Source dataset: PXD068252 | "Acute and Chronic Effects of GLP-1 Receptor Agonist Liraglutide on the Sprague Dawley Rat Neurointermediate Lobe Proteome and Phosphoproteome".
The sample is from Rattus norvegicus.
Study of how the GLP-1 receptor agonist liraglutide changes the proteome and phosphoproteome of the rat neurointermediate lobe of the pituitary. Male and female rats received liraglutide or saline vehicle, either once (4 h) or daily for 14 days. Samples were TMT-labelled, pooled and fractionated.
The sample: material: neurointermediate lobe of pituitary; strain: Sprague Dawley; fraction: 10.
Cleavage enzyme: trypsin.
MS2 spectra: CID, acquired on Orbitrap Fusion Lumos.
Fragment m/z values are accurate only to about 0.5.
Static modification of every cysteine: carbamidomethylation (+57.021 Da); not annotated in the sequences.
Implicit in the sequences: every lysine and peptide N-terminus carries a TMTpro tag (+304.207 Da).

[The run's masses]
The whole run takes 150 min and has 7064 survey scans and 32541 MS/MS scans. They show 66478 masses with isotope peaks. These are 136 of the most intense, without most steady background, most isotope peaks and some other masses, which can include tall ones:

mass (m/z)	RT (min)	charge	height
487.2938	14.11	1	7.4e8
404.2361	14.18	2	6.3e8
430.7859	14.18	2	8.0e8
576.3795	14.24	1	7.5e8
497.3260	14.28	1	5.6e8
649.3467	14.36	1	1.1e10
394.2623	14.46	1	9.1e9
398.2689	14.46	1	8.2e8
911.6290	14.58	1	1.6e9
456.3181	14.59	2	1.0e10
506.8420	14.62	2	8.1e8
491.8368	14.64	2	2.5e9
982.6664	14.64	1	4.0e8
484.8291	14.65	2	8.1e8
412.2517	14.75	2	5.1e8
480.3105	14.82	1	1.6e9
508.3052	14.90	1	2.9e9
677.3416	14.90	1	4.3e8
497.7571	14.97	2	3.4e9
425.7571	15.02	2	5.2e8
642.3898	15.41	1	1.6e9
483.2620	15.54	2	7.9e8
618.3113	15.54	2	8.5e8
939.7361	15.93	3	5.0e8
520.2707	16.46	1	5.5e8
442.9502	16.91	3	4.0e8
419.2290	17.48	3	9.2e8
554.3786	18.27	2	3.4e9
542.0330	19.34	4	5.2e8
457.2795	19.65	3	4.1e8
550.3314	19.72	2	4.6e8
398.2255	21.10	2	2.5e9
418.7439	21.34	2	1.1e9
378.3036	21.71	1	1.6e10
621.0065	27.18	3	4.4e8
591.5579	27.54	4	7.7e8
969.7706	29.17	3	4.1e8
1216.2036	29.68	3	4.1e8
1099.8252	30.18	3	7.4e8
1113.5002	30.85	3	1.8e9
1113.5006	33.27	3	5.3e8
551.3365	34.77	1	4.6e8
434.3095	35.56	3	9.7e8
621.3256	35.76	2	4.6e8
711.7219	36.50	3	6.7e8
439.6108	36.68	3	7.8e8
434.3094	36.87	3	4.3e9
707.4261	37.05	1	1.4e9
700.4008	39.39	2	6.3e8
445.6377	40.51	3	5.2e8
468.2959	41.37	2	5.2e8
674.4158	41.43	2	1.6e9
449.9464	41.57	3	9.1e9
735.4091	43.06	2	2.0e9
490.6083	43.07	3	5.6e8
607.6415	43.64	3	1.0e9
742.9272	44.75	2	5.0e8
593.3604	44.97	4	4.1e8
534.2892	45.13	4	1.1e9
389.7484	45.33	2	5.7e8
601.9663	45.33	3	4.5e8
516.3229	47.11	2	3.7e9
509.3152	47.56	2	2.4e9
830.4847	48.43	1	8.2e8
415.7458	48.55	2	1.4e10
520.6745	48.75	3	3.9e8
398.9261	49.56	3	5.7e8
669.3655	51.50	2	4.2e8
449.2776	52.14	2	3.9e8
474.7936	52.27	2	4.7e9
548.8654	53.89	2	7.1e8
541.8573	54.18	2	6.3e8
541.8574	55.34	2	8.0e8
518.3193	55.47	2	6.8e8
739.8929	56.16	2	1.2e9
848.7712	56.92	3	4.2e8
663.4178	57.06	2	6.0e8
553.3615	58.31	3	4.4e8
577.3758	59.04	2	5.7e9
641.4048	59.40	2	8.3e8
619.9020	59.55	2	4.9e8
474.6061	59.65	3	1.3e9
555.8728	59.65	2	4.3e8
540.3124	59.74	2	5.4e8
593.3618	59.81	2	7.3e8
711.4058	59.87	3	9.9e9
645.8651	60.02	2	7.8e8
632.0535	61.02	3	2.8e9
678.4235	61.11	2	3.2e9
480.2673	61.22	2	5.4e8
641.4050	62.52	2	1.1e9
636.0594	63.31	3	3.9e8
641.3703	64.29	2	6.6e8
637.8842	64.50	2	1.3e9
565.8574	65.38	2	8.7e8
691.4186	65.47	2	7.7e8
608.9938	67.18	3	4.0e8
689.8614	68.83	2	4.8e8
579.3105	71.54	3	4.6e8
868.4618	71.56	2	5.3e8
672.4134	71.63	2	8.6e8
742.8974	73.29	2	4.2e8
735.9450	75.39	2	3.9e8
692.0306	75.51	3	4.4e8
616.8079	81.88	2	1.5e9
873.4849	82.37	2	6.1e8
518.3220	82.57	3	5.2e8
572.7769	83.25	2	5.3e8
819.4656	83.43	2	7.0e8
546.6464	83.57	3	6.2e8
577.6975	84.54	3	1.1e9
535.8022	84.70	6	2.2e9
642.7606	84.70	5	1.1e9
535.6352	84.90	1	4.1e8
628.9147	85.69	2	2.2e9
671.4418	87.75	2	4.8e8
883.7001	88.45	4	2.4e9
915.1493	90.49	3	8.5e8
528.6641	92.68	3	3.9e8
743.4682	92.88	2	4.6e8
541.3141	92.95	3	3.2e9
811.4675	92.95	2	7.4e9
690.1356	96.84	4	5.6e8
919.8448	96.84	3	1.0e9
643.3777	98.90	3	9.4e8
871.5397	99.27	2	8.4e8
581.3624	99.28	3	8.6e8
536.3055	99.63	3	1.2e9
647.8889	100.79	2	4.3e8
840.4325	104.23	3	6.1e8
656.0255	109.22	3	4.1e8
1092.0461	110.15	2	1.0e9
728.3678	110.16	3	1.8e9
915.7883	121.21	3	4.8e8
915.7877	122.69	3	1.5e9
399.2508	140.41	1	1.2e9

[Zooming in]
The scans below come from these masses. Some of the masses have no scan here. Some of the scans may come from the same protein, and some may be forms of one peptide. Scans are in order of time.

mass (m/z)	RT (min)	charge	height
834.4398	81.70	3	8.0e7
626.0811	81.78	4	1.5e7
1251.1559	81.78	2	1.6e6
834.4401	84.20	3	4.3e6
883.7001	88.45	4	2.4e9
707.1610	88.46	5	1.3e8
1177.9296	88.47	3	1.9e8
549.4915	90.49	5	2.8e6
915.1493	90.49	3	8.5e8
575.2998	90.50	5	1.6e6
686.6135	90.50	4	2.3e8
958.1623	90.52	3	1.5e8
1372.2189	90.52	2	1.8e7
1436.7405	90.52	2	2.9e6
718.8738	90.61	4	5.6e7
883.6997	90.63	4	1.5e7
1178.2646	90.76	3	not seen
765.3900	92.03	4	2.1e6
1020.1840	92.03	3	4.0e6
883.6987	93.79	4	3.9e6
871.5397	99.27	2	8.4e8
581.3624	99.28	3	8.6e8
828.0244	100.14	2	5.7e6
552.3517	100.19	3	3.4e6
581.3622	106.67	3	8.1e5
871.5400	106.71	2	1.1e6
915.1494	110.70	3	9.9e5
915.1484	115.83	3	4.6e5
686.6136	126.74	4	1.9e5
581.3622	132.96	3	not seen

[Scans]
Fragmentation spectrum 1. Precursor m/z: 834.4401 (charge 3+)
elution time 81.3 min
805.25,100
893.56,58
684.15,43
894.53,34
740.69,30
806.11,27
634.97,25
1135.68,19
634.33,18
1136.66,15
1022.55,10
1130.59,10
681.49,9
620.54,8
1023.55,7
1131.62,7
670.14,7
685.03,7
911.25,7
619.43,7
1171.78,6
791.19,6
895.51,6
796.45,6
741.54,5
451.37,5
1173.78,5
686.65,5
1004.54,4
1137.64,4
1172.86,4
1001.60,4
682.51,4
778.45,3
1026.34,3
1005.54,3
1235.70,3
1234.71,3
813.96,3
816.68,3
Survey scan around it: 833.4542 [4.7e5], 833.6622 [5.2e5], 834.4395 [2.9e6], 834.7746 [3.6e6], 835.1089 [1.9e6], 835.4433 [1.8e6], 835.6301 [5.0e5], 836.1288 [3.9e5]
Fragment assignments: 451.37 = y1 +K, 681.49 = y3 +TE, 796.45 = y4 +D, 893.56 = y5 +P, 1022.55 = y6 +E, 1135.68 = y7 +L, 1234.71 = y8 +V, 686.65 = y9 2+ +H, 619.43 = b3 +GEQ, 1001.60 = b7, 1130.59 = b8 +E, 634.33 = b9 2+ +H, 684.15 = b10 2+ +V, 740.69 = b11 2+ +L, 805.25 = b12 2+ +E, 911.25 = b14 2+ +PD, 778.45 = y4-H2O, 1004.54 = y6-H2O, 682.51 = y3 13C, 894.53 = y5 13C, 1023.55 = y6 13C, 1131.62 = b8 13C, 1136.66 = y7 13C
Suggested sequence: GEQPDGLEHVLEPDTEK
P(correct): 0.99
Source protein: Pro-opiomelanocortin (Pomc, A6HAG4)

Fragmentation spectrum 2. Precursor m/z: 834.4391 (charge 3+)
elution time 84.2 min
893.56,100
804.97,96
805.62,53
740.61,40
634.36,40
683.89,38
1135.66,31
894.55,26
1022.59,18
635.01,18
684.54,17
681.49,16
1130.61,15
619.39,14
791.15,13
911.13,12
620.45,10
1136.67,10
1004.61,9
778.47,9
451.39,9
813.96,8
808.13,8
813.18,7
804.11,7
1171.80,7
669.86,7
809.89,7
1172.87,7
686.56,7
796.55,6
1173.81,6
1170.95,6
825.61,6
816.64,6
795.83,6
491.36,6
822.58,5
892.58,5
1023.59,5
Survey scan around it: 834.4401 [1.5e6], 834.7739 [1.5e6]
The same precursor as scan 1, but 3 min later. The peaks in common include scan 1's b14 2+, y1, y3, y4, y5, y6, y7 and y9 2+.
Fragment assignments: 451.39 = y1 +K, 681.49 = y3 +TE, 796.55 = y4 +D, 893.56 = y5 +P, 1022.59 = y6 +E, 1135.66 = y7 +L, 686.56 = y9 2+ +HV, 491.36 = b2 +GE, 619.39 = b3 +Q, 1130.61 = b8, 634.36 = b9 2+ +H, 683.89 = b10 2+ +V, 740.61 = b11 2+ +L, 804.97 = b12 2+ +E, 911.13 = b14 2+ +PD, 778.47 = y4-H2O, 1004.61 = y6-H2O, 894.55 = y5 13C, 1023.59 = y6 13C, 1136.67 = y7 13C
Suggested sequence: GEQPDGLEHVLEPDTEK
P(correct): 0.99
Source protein: Pro-opiomelanocortin (Pomc, A6HAG4)

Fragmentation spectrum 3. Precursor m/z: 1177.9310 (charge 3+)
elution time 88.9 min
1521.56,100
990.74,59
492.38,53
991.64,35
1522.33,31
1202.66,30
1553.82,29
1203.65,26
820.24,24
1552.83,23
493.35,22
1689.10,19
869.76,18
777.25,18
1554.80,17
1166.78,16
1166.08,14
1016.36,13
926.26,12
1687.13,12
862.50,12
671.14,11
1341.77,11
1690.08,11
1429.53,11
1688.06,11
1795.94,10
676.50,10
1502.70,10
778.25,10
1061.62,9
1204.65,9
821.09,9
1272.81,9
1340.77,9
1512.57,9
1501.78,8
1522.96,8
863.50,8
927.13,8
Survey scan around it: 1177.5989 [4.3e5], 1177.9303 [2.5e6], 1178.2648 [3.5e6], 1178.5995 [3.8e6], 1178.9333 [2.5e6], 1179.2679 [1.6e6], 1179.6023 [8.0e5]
Fragment assignments: 492.38 = y4, 1340.77 = y9, 671.14 = y9 2+, 1552.83 = y11 +PD, 777.25 = y11 2+, 1016.36 = y15 2+, 1166.08 = y18 2+ +GLE, 676.50 = b3 +ELE, 862.50 = b5 +GE, 1202.66 = b8 +QPD, 1501.78 = b11 +GLE, 820.24 = b12 2+ +H, 869.76 = b13 2+ +V, 926.26 = b14 2+ +L, 990.74 = b15 2+ +E, 493.35 = y4 13C, 863.50 = b5 13C, 1203.65 = b8 13C
Suggested sequence: ELEGEQPDGLEHVLEPDTEKADGPYR
P(correct): 0.90
Source protein: Pro-opiomelanocortin (Pomc, A6HAG4)

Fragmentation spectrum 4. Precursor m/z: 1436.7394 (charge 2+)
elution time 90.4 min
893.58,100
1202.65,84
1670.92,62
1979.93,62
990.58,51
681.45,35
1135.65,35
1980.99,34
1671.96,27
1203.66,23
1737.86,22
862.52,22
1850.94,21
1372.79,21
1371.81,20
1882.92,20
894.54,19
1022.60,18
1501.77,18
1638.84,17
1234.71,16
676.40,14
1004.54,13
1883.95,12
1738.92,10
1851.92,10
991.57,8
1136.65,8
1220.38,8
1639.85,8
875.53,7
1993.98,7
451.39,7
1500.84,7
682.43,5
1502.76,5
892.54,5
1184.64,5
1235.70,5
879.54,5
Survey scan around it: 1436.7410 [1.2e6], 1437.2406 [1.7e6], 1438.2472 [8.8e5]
Compared with scan 1, the neutral mass is about 371.17 Da heavier. Shared peaks include that scan's y1, y3, y5, y6, y7 and y8. Moved by the same mass: scan 1's b3 to 990.58 (b6 here), b7 to 1372.79 (b10 here), b8 to 1501.77 (b11 here).
Fragment assignments: 451.39 = y1 +K, 681.45 = y3 +TE, 893.58 = y5 +PD, 1022.60 = y6 +E, 1135.65 = y7 +L, 1234.71 = y8 +V, 1371.81 = y9 +H, 1500.84 = y10 +E, 1670.92 = y12 +GL, 1882.92 = y14 +PD, 1220.38 = y19 2+, 676.40 = b3 +ELE, 862.52 = b5 +GE, 990.58 = b6 +Q, 1202.65 = b8 +PD, 1372.79 = b10 +GL, 1501.77 = b11 +E, 1638.84 = b12 +H, 1737.86 = b13 +V, 1850.94 = b14 +L, 1979.93 = b15 +E, 875.53 = y5-H2O, 1004.54 = y6-H2O, 1993.98 = y15-NH3, 1184.64 = b8-H2O, 682.43 = y3 13C, 894.54 = y5 13C, 991.57 = b6 13C, 1136.65 = y7 13C, 1203.66 = b8 13C, 1235.70 = y8 13C, 1502.76 = b11 13C, 1639.85 = b12 13C, 1671.96 = y12 13C, 1738.92 = b13 13C, 1851.92 = b14 13C, 1883.95 = y14 13C, 1980.99 = b15 13C
Suggested sequence: ELEGEQPDGLEHVLEPDTEK
P(correct): 0.99
Source protein: Pro-opiomelanocortin (Pomc, A6HAG4)

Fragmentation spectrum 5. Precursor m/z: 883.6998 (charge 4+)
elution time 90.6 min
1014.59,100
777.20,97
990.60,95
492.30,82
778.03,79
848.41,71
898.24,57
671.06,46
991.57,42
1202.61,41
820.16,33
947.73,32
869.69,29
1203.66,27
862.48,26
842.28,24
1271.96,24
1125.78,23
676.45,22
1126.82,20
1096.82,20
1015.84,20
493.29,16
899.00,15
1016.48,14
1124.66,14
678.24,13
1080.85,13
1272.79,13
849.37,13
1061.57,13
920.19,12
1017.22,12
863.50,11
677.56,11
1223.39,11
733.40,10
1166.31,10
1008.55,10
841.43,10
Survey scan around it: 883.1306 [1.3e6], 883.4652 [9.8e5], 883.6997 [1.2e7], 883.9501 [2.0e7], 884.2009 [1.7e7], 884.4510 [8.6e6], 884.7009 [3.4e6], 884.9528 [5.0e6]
The same neutral mass as scan 3, in a different charge state, but 2 min later. Recurring here: scan 3's b3, b5, b8, b12 2+, b13 2+, y4, y9 2+ and y15 2+.
Fragment assignments: 492.30 = y4, 678.24 = y6 +AD, 671.06 = y9 2+ +TEK, 841.43 = y12 2+ +EPD, 898.24 = y13 2+ +L, 947.73 = y14 2+ +V, 1016.48 = y15 2+ +H, 1080.85 = y16 2+ +E, 1223.39 = y19 2+ +DGL, 1271.96 = y20 2+ +P, 848.41 = y20 3+, 676.45 = b3 +ELE, 733.40 = b4 +G, 862.48 = b5 +E, 1202.61 = b8 +QPD, 820.16 = b12 2+, 869.69 = b13 2+ +V, 1096.82 = b17 2+, 1014.59 = b22 3+, 990.60 = b15 2+ or b6, 493.29 = y4 13C, 677.56 = b3 13C, 863.50 = b5 13C, 1203.66 = b8 13C
Suggested sequence: ELEGEQPDGLEHVLEPDTEKADGPYR
P(correct): 0.99
Source protein: Pro-opiomelanocortin (Pomc, A6HAG4)

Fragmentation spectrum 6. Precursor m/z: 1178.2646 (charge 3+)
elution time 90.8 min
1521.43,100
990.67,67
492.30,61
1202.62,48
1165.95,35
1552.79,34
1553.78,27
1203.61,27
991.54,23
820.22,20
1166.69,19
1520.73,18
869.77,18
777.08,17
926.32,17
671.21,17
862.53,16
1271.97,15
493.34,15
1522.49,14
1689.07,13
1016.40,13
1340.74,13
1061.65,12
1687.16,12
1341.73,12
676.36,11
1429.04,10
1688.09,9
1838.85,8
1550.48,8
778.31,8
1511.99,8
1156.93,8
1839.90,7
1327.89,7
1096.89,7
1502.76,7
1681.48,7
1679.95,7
Against scan 3, this peptide measures about 1.00 Da heavier. Shared peaks include scan 3's b14 2+, y4, y9, y9 2+, y11, y11 2+, y15 2+ and y18 2+.
Fragment assignments: 492.30 = y4, 1340.74 = y9, 671.21 = y9 2+, 1552.79 = y11 +PD, 777.08 = y11 2+, 1016.40 = y15 2+, 1165.95 = y18 2+ +GLE, 1271.97 = y20 2+ +PD, 1429.04 = y23 2+ +GEQ[Deamidated], 1550.48 = y25 2+ +LE, 676.36 = b3 +ELE, 862.53 = b5 +GE, 1502.76 = b11, 869.77 = b13 2+ +HV, 926.32 = b14 2+ +L, 1096.89 = b17 2+ +EPD, 1521.43 = b22 2+, 1679.95 = b25 2+ +GPY, 493.34 = y4 13C, 1341.73 = y9 13C, 1553.78 = y11 13C
Suggested sequence: ELEGEQ[Deamidated]PDGLEHVLEPDTEKADGPYR
P(correct): 0.55
Lower-ranked matches: ELEGEQPDGLEHVLEPDTEKADGPYR selected as M+1 (0.35)
Either deamidation, or the instrument picked a heavier isotope.
Source protein: Pro-opiomelanocortin (Pomc, A6HAG4)

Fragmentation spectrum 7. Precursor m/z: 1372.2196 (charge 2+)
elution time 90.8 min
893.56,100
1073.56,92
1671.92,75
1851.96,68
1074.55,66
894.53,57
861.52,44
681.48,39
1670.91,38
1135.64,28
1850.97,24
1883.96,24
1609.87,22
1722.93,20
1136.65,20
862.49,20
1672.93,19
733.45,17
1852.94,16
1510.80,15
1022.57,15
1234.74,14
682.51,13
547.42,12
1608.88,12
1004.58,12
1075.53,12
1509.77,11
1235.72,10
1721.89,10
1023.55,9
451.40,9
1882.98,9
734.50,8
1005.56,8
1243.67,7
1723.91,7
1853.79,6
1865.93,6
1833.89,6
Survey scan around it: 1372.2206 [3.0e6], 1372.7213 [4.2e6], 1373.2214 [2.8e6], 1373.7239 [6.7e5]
Relative to scan 4, this peptide measures about 129.04 Da lighter. The two peak together, so the shorter may have broken off the longer in the ion source. Shared peaks include scan 4's y1, y3, y5, y6, y7, y8, y12 and y14. Shifted by that mass: that scan's b3 to 547.42 (b2 here), b5 to 733.45 (b4 here), b6 to 861.52 (b5 here), b8 to 1073.56 (b7 here), b10 to 1243.67 (b9 here).
Fragment assignments: 451.40 = y1 +K, 681.48 = y3 +TE, 893.56 = y5 +PD, 1022.57 = y6 +E, 1135.64 = y7 +L, 1234.74 = y8 +V, 1670.91 = y12, 1882.98 = y14 +PD, 547.42 = b2 +LE, 733.45 = b4 +GE, 861.52 = b5 +Q, 1073.56 = b7 +PD, 1243.67 = b9 +GL, 1509.77 = b11 +EH, 1608.88 = b12 +V, 1721.89 = b13 +L, 1850.97 = b14 +E, 1004.58 = y6-H2O, 1865.93 = y14-NH3, 1833.89 = b14-NH3, 682.51 = y3 13C, 734.50 = b4 13C, 862.49 = b5 13C, 894.53 = y5 13C, 1023.55 = y6 13C, 1074.55 = b7 13C, 1136.65 = y7 13C, 1235.72 = y8 13C
Suggested sequence: LEGEQPDGLEHVLEPDTEK
P(correct): 0.99
Source protein: Pro-opiomelanocortin (Pomc, A6HAG4)

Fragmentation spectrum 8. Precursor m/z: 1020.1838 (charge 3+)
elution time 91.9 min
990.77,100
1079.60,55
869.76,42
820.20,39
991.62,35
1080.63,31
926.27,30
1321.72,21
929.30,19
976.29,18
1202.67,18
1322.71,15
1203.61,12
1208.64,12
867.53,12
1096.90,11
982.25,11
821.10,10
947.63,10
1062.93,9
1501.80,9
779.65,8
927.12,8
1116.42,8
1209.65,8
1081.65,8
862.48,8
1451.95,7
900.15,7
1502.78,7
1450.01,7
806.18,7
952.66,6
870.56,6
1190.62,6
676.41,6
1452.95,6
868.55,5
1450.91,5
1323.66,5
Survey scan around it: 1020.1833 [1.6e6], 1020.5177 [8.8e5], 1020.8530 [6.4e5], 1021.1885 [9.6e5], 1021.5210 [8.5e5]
Relative to scan 4, the neutral mass is about 186.07 Da heavier. The peaks in common include that scan's b3, b5, b8 and b11. Shifted by that mass: scan 4's y3 to 867.53 (y5 here), y5 to 1079.60 (y7 here), y6 to 1208.64 (y8 here), y7 to 1321.72 (y9 here).
Fragment assignments: 867.53 = y5, 1079.60 = y7 +PD, 1208.64 = y8 +E, 1321.72 = y9 +L, 779.65 = y11 2+ +HV, 929.30 = y14 2+ +GLE, 676.41 = b3 +ELE, 862.48 = b5 +GE, 1202.67 = b8 +QPD, 1501.80 = b11 +GLE, 820.20 = b12 2+ +H, 869.76 = b13 2+ +V, 926.27 = b14 2+ +L, 990.77 = b15 2+ +E, 1096.90 = b17 2+ +PD, 1190.62 = y8-H2O, 868.55 = y5 13C, 1080.63 = y7 13C, 1203.61 = b8 13C, 1209.65 = y8 13C, 1322.71 = y9 13C, 1502.78 = b11 13C
Suggested sequence: ELEGEQPDGLEHVLEPDTEKAD
P(correct): 0.99
Source protein: Pro-opiomelanocortin (Pomc, A6HAG4)

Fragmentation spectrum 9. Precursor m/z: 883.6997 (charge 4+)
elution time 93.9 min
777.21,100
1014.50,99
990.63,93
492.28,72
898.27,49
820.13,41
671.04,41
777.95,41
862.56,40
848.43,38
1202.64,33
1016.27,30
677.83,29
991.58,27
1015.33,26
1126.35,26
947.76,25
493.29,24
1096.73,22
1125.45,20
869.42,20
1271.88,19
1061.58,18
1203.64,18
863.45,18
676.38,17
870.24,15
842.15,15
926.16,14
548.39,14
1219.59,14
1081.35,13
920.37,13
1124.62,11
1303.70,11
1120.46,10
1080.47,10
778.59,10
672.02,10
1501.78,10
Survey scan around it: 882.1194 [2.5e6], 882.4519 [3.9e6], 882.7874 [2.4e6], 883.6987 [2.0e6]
Same precursor as scan 5, but 3 min later. Recurring here: that scan's y4, y9 2+, y13 2+, y14 2+, y15 2+, y16 2+, y20 2+ and y20 3+.
Fragment assignments: 492.28 = y4, 671.04 = y9 2+, 777.21 = y11 2+ +PD, 898.27 = y13 2+ +LE, 947.76 = y14 2+ +V, 1016.27 = y15 2+ +H, 677.83 = y15 3+, 1080.47 = y16 2+ +E, 1271.88 = y20 2+, 848.43 = y20 3+, 676.38 = b3 +ELE, 862.56 = b5 +GE, 1202.64 = b8 +QPD, 1501.78 = b11 +GLE, 820.13 = b12 2+ +H, 869.42 = b13 2+ +V, 926.16 = b14 2+ +L, 1096.73 = b17 2+ +EPD, 1014.50 = b22 3+, 990.63 = b6 or b15 2+, 493.29 = y4 13C, 863.45 = b5 13C, 1203.64 = b8 13C
Suggested sequence: ELEGEQPDGLEHVLEPDTEKADGPYR
P(correct): 0.99
Source protein: Pro-opiomelanocortin (Pomc, A6HAG4)

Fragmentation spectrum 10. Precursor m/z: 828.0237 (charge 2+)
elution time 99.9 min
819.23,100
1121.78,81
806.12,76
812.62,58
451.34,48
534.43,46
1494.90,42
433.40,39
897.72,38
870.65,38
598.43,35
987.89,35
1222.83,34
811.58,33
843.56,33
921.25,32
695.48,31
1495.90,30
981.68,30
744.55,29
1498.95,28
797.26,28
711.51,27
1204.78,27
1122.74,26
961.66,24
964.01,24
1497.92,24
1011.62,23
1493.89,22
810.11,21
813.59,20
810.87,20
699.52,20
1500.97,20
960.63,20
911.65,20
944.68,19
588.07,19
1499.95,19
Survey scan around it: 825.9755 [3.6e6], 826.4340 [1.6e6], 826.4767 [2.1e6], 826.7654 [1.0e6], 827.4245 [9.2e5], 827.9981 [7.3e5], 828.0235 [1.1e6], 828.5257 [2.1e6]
Fragment assignments: 451.34 = y1 +K, 598.43 = y2 +F, 711.51 = y3 +L, 812.62 = y4 +T, 911.65 = y5 +V, 1121.78 = y7 +PL, 1222.83 = y8 +T, 534.43 = b2 +QT, 744.55 = b4 +PL, 843.56 = b5 +V, 944.68 = b6 +T, 1204.78 = b8 +LF, 433.40 = b1 or y1-H2O, 819.23 = precursor-H2O 2+, 813.59 = y4 13C, 1122.74 = y7 13C
Suggested sequence: QTPLVTLFK
P(correct): 0.99
Source protein: Pro-opiomelanocortin (Pomc, A6HAG4)

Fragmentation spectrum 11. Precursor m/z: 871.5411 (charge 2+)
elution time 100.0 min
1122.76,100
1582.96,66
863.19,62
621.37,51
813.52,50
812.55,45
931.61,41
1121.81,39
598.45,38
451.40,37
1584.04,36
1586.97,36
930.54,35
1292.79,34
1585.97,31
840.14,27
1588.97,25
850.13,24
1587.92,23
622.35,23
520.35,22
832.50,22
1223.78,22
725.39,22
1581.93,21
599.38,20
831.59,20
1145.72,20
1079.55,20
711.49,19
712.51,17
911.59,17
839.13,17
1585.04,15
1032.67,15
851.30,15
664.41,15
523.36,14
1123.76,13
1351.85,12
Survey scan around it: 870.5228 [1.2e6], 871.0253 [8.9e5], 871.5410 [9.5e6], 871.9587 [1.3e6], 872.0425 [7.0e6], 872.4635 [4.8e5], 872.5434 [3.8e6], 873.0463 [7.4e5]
Against scan 10, this peptide measures about 87.03 Da heavier. The peaks in common include scan 10's y1, y2, y3, y4, y5 and y7. Shifted by that mass: that scan's b2 to 621.37 (b3 here), b4 to 831.59 (b5 here), b5 to 930.54 (b6 here).
Fragment assignments: 451.40 = y1 +K, 598.45 = y2 +F, 711.49 = y3 +L, 812.55 = y4 +T, 911.59 = y5 +V, 1121.81 = y7 +PL, 520.35 = b2 +SQ, 621.37 = b3 +T, 831.59 = b5 +PL, 930.54 = b6 +V, 813.52 = b5-H2O, 622.35 = b3 13C
Suggested sequence: SQTPLVTLFK
P(correct): 0.99
Source protein: Pro-opiomelanocortin (Pomc, A6HAG4)

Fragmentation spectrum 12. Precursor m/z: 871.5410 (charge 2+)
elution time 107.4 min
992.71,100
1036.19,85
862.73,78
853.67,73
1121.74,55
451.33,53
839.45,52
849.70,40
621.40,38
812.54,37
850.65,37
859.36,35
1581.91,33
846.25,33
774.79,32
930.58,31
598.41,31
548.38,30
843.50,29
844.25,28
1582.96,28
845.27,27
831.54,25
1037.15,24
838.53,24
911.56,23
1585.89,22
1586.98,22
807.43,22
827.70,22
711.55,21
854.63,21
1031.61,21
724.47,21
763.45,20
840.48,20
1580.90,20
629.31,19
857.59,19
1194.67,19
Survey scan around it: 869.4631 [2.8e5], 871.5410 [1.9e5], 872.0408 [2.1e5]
The same precursor as scan 11, but 7 min later. Shared peaks include scan 11's b5, b6, y1, y2, y3, y4, y5 and y7.
Fragment assignments: 451.33 = y1 +K, 598.41 = y2 +F, 711.55 = y3 +L, 812.54 = y4 +T, 911.56 = y5 +V, 1121.74 = y7 +PL, 621.40 = b3 +SQT, 831.54 = b5 +PL, 930.58 = b6 +V, 1031.61 = b7 +T, 862.73 = precursor-H2O 2+
Suggested sequence: SQTPLVTLFK
P(correct): 0.99
Source protein: Pro-opiomelanocortin (Pomc, A6HAG4)

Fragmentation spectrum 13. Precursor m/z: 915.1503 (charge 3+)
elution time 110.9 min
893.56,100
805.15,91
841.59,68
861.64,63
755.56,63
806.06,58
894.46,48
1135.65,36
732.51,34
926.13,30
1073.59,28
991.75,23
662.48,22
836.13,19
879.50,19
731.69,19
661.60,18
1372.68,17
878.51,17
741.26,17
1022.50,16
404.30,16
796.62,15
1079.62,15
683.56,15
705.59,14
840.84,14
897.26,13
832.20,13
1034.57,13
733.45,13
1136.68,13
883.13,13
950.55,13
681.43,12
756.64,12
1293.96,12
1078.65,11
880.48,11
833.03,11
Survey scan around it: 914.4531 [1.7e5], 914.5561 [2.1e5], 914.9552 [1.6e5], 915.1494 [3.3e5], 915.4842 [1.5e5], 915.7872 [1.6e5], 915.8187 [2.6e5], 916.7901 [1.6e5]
The same neutral mass as scan 7, at another charge, but 20 min later. Shared peaks include scan 7's b7, y3, y5, y6 and y7.
Fragment assignments: 681.43 = y3 +TEK, 893.56 = y5 +PD, 1022.50 = y6 +E, 1135.65 = y7 +L, 836.13 = y12 2+, 1073.59 = b7, 1372.68 = b10 +GLE, 755.56 = b11 2+ +H, 805.15 = b12 2+ +V, 861.64 = b13 2+ +L, 926.13 = b14 2+ +E, 796.62 = y4 or b12-NH3 2+, 894.46 = y5 13C, 1136.68 = y7 13C
Suggested sequence: LEGEQPDGLEHVLEPDTEK
P(correct): 0.99
Source protein: Pro-opiomelanocortin (Pomc, A6HAG4)

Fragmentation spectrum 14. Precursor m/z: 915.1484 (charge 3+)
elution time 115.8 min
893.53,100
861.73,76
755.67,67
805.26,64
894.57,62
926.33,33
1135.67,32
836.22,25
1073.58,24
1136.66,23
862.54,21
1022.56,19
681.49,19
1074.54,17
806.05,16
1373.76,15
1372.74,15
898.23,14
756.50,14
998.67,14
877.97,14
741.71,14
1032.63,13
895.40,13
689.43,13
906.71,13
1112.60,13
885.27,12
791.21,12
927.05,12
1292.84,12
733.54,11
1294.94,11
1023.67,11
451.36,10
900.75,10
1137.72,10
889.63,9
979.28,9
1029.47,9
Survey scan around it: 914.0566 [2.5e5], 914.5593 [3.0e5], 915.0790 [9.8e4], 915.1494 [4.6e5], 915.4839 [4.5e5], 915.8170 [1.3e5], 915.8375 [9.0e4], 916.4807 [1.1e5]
The same neutral mass as scan 7, in a different charge state, but 25 min later. The peaks in common include scan 7's b4, b7, y1, y3, y5, y6 and y7.
Fragment assignments: 451.36 = y1 +K, 681.49 = y3 +TE, 893.53 = y5 +PD, 1022.56 = y6 +E, 1135.67 = y7 +L, 836.22 = y12 2+, 733.54 = b4, 1073.58 = b7 +QPD, 1372.74 = b10 +GLE, 755.67 = b11 2+ +H, 805.26 = b12 2+ +V, 861.73 = b13 2+ +L, 926.33 = b14 2+ +E, 1112.60 = b8-H2O, 894.57 = y5 13C, 1023.67 = y6 13C, 1074.54 = b7 13C, 1136.66 = y7 13C, 1373.76 = b10 13C
Suggested sequence: LEGEQPDGLEHVLEPDTEK
P(correct): 0.99
Source protein: Pro-opiomelanocortin (Pomc, A6HAG4)

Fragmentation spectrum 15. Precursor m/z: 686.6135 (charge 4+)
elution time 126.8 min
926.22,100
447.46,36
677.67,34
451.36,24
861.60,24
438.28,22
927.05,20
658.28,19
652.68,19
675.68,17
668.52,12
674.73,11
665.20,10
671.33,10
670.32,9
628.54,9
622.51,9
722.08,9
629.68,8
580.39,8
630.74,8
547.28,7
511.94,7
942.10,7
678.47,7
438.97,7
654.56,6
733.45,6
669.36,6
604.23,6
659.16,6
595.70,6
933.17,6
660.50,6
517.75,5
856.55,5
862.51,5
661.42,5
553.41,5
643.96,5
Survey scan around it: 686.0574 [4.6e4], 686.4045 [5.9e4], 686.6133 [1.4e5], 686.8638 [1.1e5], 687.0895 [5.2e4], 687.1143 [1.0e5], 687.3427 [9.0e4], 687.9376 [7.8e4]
Same neutral mass as scan 7, at another charge, but 36 min later. Recurring here: scan 7's b2, b4 and y1.
Fragment assignments: 451.36 = y1 +K, 580.39 = y2 +E, 447.46 = y5 2+ +PDT, 511.94 = y6 2+ +E, 942.10 = y14 2+, 628.54 = y14 3+, 671.33 = y15 3+ +Q, 547.28 = b2 +LE, 733.45 = b4 +GE, 622.51 = b9 2+, 926.22 = b14 2+, 677.67 = y9-H2O 2+ or b10-H2O 2+, 861.60 = b13 2+ or b5
Suggested sequence: LEGEQPDGLEHVLEPDTEK
P(correct): 0.99
Source protein: Pro-opiomelanocortin (Pomc, A6HAG4)

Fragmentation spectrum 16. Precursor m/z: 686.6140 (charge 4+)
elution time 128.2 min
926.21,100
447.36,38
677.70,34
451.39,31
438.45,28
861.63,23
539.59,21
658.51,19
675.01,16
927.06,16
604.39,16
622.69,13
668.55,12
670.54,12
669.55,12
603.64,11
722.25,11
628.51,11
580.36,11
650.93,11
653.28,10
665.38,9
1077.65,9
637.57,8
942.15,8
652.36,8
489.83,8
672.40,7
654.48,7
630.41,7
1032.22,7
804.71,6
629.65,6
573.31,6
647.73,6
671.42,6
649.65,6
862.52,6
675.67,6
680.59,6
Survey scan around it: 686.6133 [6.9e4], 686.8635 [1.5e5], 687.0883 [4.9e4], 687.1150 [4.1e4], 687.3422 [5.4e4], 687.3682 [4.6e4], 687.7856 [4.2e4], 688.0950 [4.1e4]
The same precursor as scan 15. Shared peaks include that scan's b14 2+, y1, y2, y5 2+, y14 2+ and y14 3+.
Fragment assignments: 451.39 = y1 +K, 580.36 = y2 +E, 447.36 = y5 2+ +PDT, 942.15 = y14 2+, 628.51 = y14 3+, 604.39 = b3 +LEG, 926.21 = b14 2+, 1032.22 = b16 2+ +PD, 622.69 = b9 2+ or y14-H2O 3+, 677.70 = y9-H2O 2+ or b10-H2O 2+, 861.63 = b13 2+ or b5
Suggested sequence: LEGEQPDGLEHVLEPDTEK
P(correct): 0.85
Source protein: Pro-opiomelanocortin (Pomc, A6HAG4)

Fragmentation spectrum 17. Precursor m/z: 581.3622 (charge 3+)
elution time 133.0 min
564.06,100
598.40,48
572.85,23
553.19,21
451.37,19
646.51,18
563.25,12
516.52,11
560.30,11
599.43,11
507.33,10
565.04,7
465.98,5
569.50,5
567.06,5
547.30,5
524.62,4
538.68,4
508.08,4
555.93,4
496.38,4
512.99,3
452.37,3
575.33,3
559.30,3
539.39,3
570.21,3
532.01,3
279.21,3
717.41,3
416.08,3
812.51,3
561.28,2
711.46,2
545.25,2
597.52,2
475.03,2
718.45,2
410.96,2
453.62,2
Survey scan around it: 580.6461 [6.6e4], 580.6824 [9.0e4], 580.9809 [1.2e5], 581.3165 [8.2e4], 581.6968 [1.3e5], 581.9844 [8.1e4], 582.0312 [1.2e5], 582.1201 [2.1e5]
Same neutral mass as scan 12, at another charge, but 26 min later. Shared peaks include scan 12's y1, y2, y3 and y4.
Fragment assignments: 451.37 = y1 +K, 598.40 = y2 +F, 711.46 = y3 +L, 812.51 = y4 +T, 512.99 = y6 2+ +LV, 516.52 = b7 2+, 572.85 = b8 2+ +L, 646.51 = b9 2+ +F, 507.33 = b7-H2O 2+, 564.06 = b8-H2O 2+, 452.37 = y1 13C, 599.43 = y2 13C
Suggested sequence: SQTPLVTLFK
P(correct): 0.99
Source protein: Pro-opiomelanocortin (Pomc, A6HAG4)

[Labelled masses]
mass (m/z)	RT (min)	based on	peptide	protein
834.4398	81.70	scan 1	GEQPDGLEHVLEPDTEK	Pomc
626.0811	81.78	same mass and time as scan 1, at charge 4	GEQPDGLEHVLEPDTEK	Pomc
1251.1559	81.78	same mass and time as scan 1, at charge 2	GEQPDGLEHVLEPDTEK	Pomc
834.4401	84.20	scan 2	GEQPDGLEHVLEPDTEK	Pomc
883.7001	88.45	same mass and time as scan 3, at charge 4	ELEGEQPDGLEHVLEPDTEKADGPYR	Pomc
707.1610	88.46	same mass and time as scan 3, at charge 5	ELEGEQPDGLEHVLEPDTEKADGPYR	Pomc
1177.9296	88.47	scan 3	ELEGEQPDGLEHVLEPDTEKADGPYR	Pomc
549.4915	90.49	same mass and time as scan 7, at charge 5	LEGEQPDGLEHVLEPDTEK	Pomc
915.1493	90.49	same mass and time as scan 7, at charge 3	LEGEQPDGLEHVLEPDTEK	Pomc
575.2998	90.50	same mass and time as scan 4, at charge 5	ELEGEQPDGLEHVLEPDTEK	Pomc
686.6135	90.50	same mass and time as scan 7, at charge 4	LEGEQPDGLEHVLEPDTEK	Pomc
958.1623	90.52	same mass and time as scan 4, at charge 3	ELEGEQPDGLEHVLEPDTEK	Pomc
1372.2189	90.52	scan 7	LEGEQPDGLEHVLEPDTEK	Pomc
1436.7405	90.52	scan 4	ELEGEQPDGLEHVLEPDTEK	Pomc
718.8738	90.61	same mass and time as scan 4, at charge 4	ELEGEQPDGLEHVLEPDTEK	Pomc
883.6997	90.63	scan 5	ELEGEQPDGLEHVLEPDTEKADGPYR	Pomc
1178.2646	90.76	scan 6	ELEGEQ[Deamidated]PDGLEHVLEPDTEKADGPYR (uncertain)	Pomc
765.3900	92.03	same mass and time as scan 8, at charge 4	ELEGEQPDGLEHVLEPDTEKAD	Pomc
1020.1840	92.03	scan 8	ELEGEQPDGLEHVLEPDTEKAD	Pomc
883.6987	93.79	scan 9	ELEGEQPDGLEHVLEPDTEKADGPYR	Pomc
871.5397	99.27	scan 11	SQTPLVTLFK	Pomc
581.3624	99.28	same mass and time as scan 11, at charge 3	SQTPLVTLFK	Pomc
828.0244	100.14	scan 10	QTPLVTLFK	Pomc
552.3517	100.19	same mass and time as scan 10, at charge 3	QTPLVTLFK	Pomc
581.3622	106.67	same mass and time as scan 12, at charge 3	SQTPLVTLFK	Pomc
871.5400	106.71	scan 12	SQTPLVTLFK	Pomc
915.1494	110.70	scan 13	LEGEQPDGLEHVLEPDTEK	Pomc
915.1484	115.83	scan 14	LEGEQPDGLEHVLEPDTEK	Pomc
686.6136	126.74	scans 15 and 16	LEGEQPDGLEHVLEPDTEK	Pomc
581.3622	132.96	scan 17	SQTPLVTLFK	Pomc

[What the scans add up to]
- Scans 1, 2, 3, 4, 5, 6, 7, 8, 9, 10, 11, 12, 13, 14, 15, 16 and 17: 7 peptides of Pro-opiomelanocortin (Pomc, A6HAG4). These scans cover residues 196-221 and 245-254 of its 266 residues.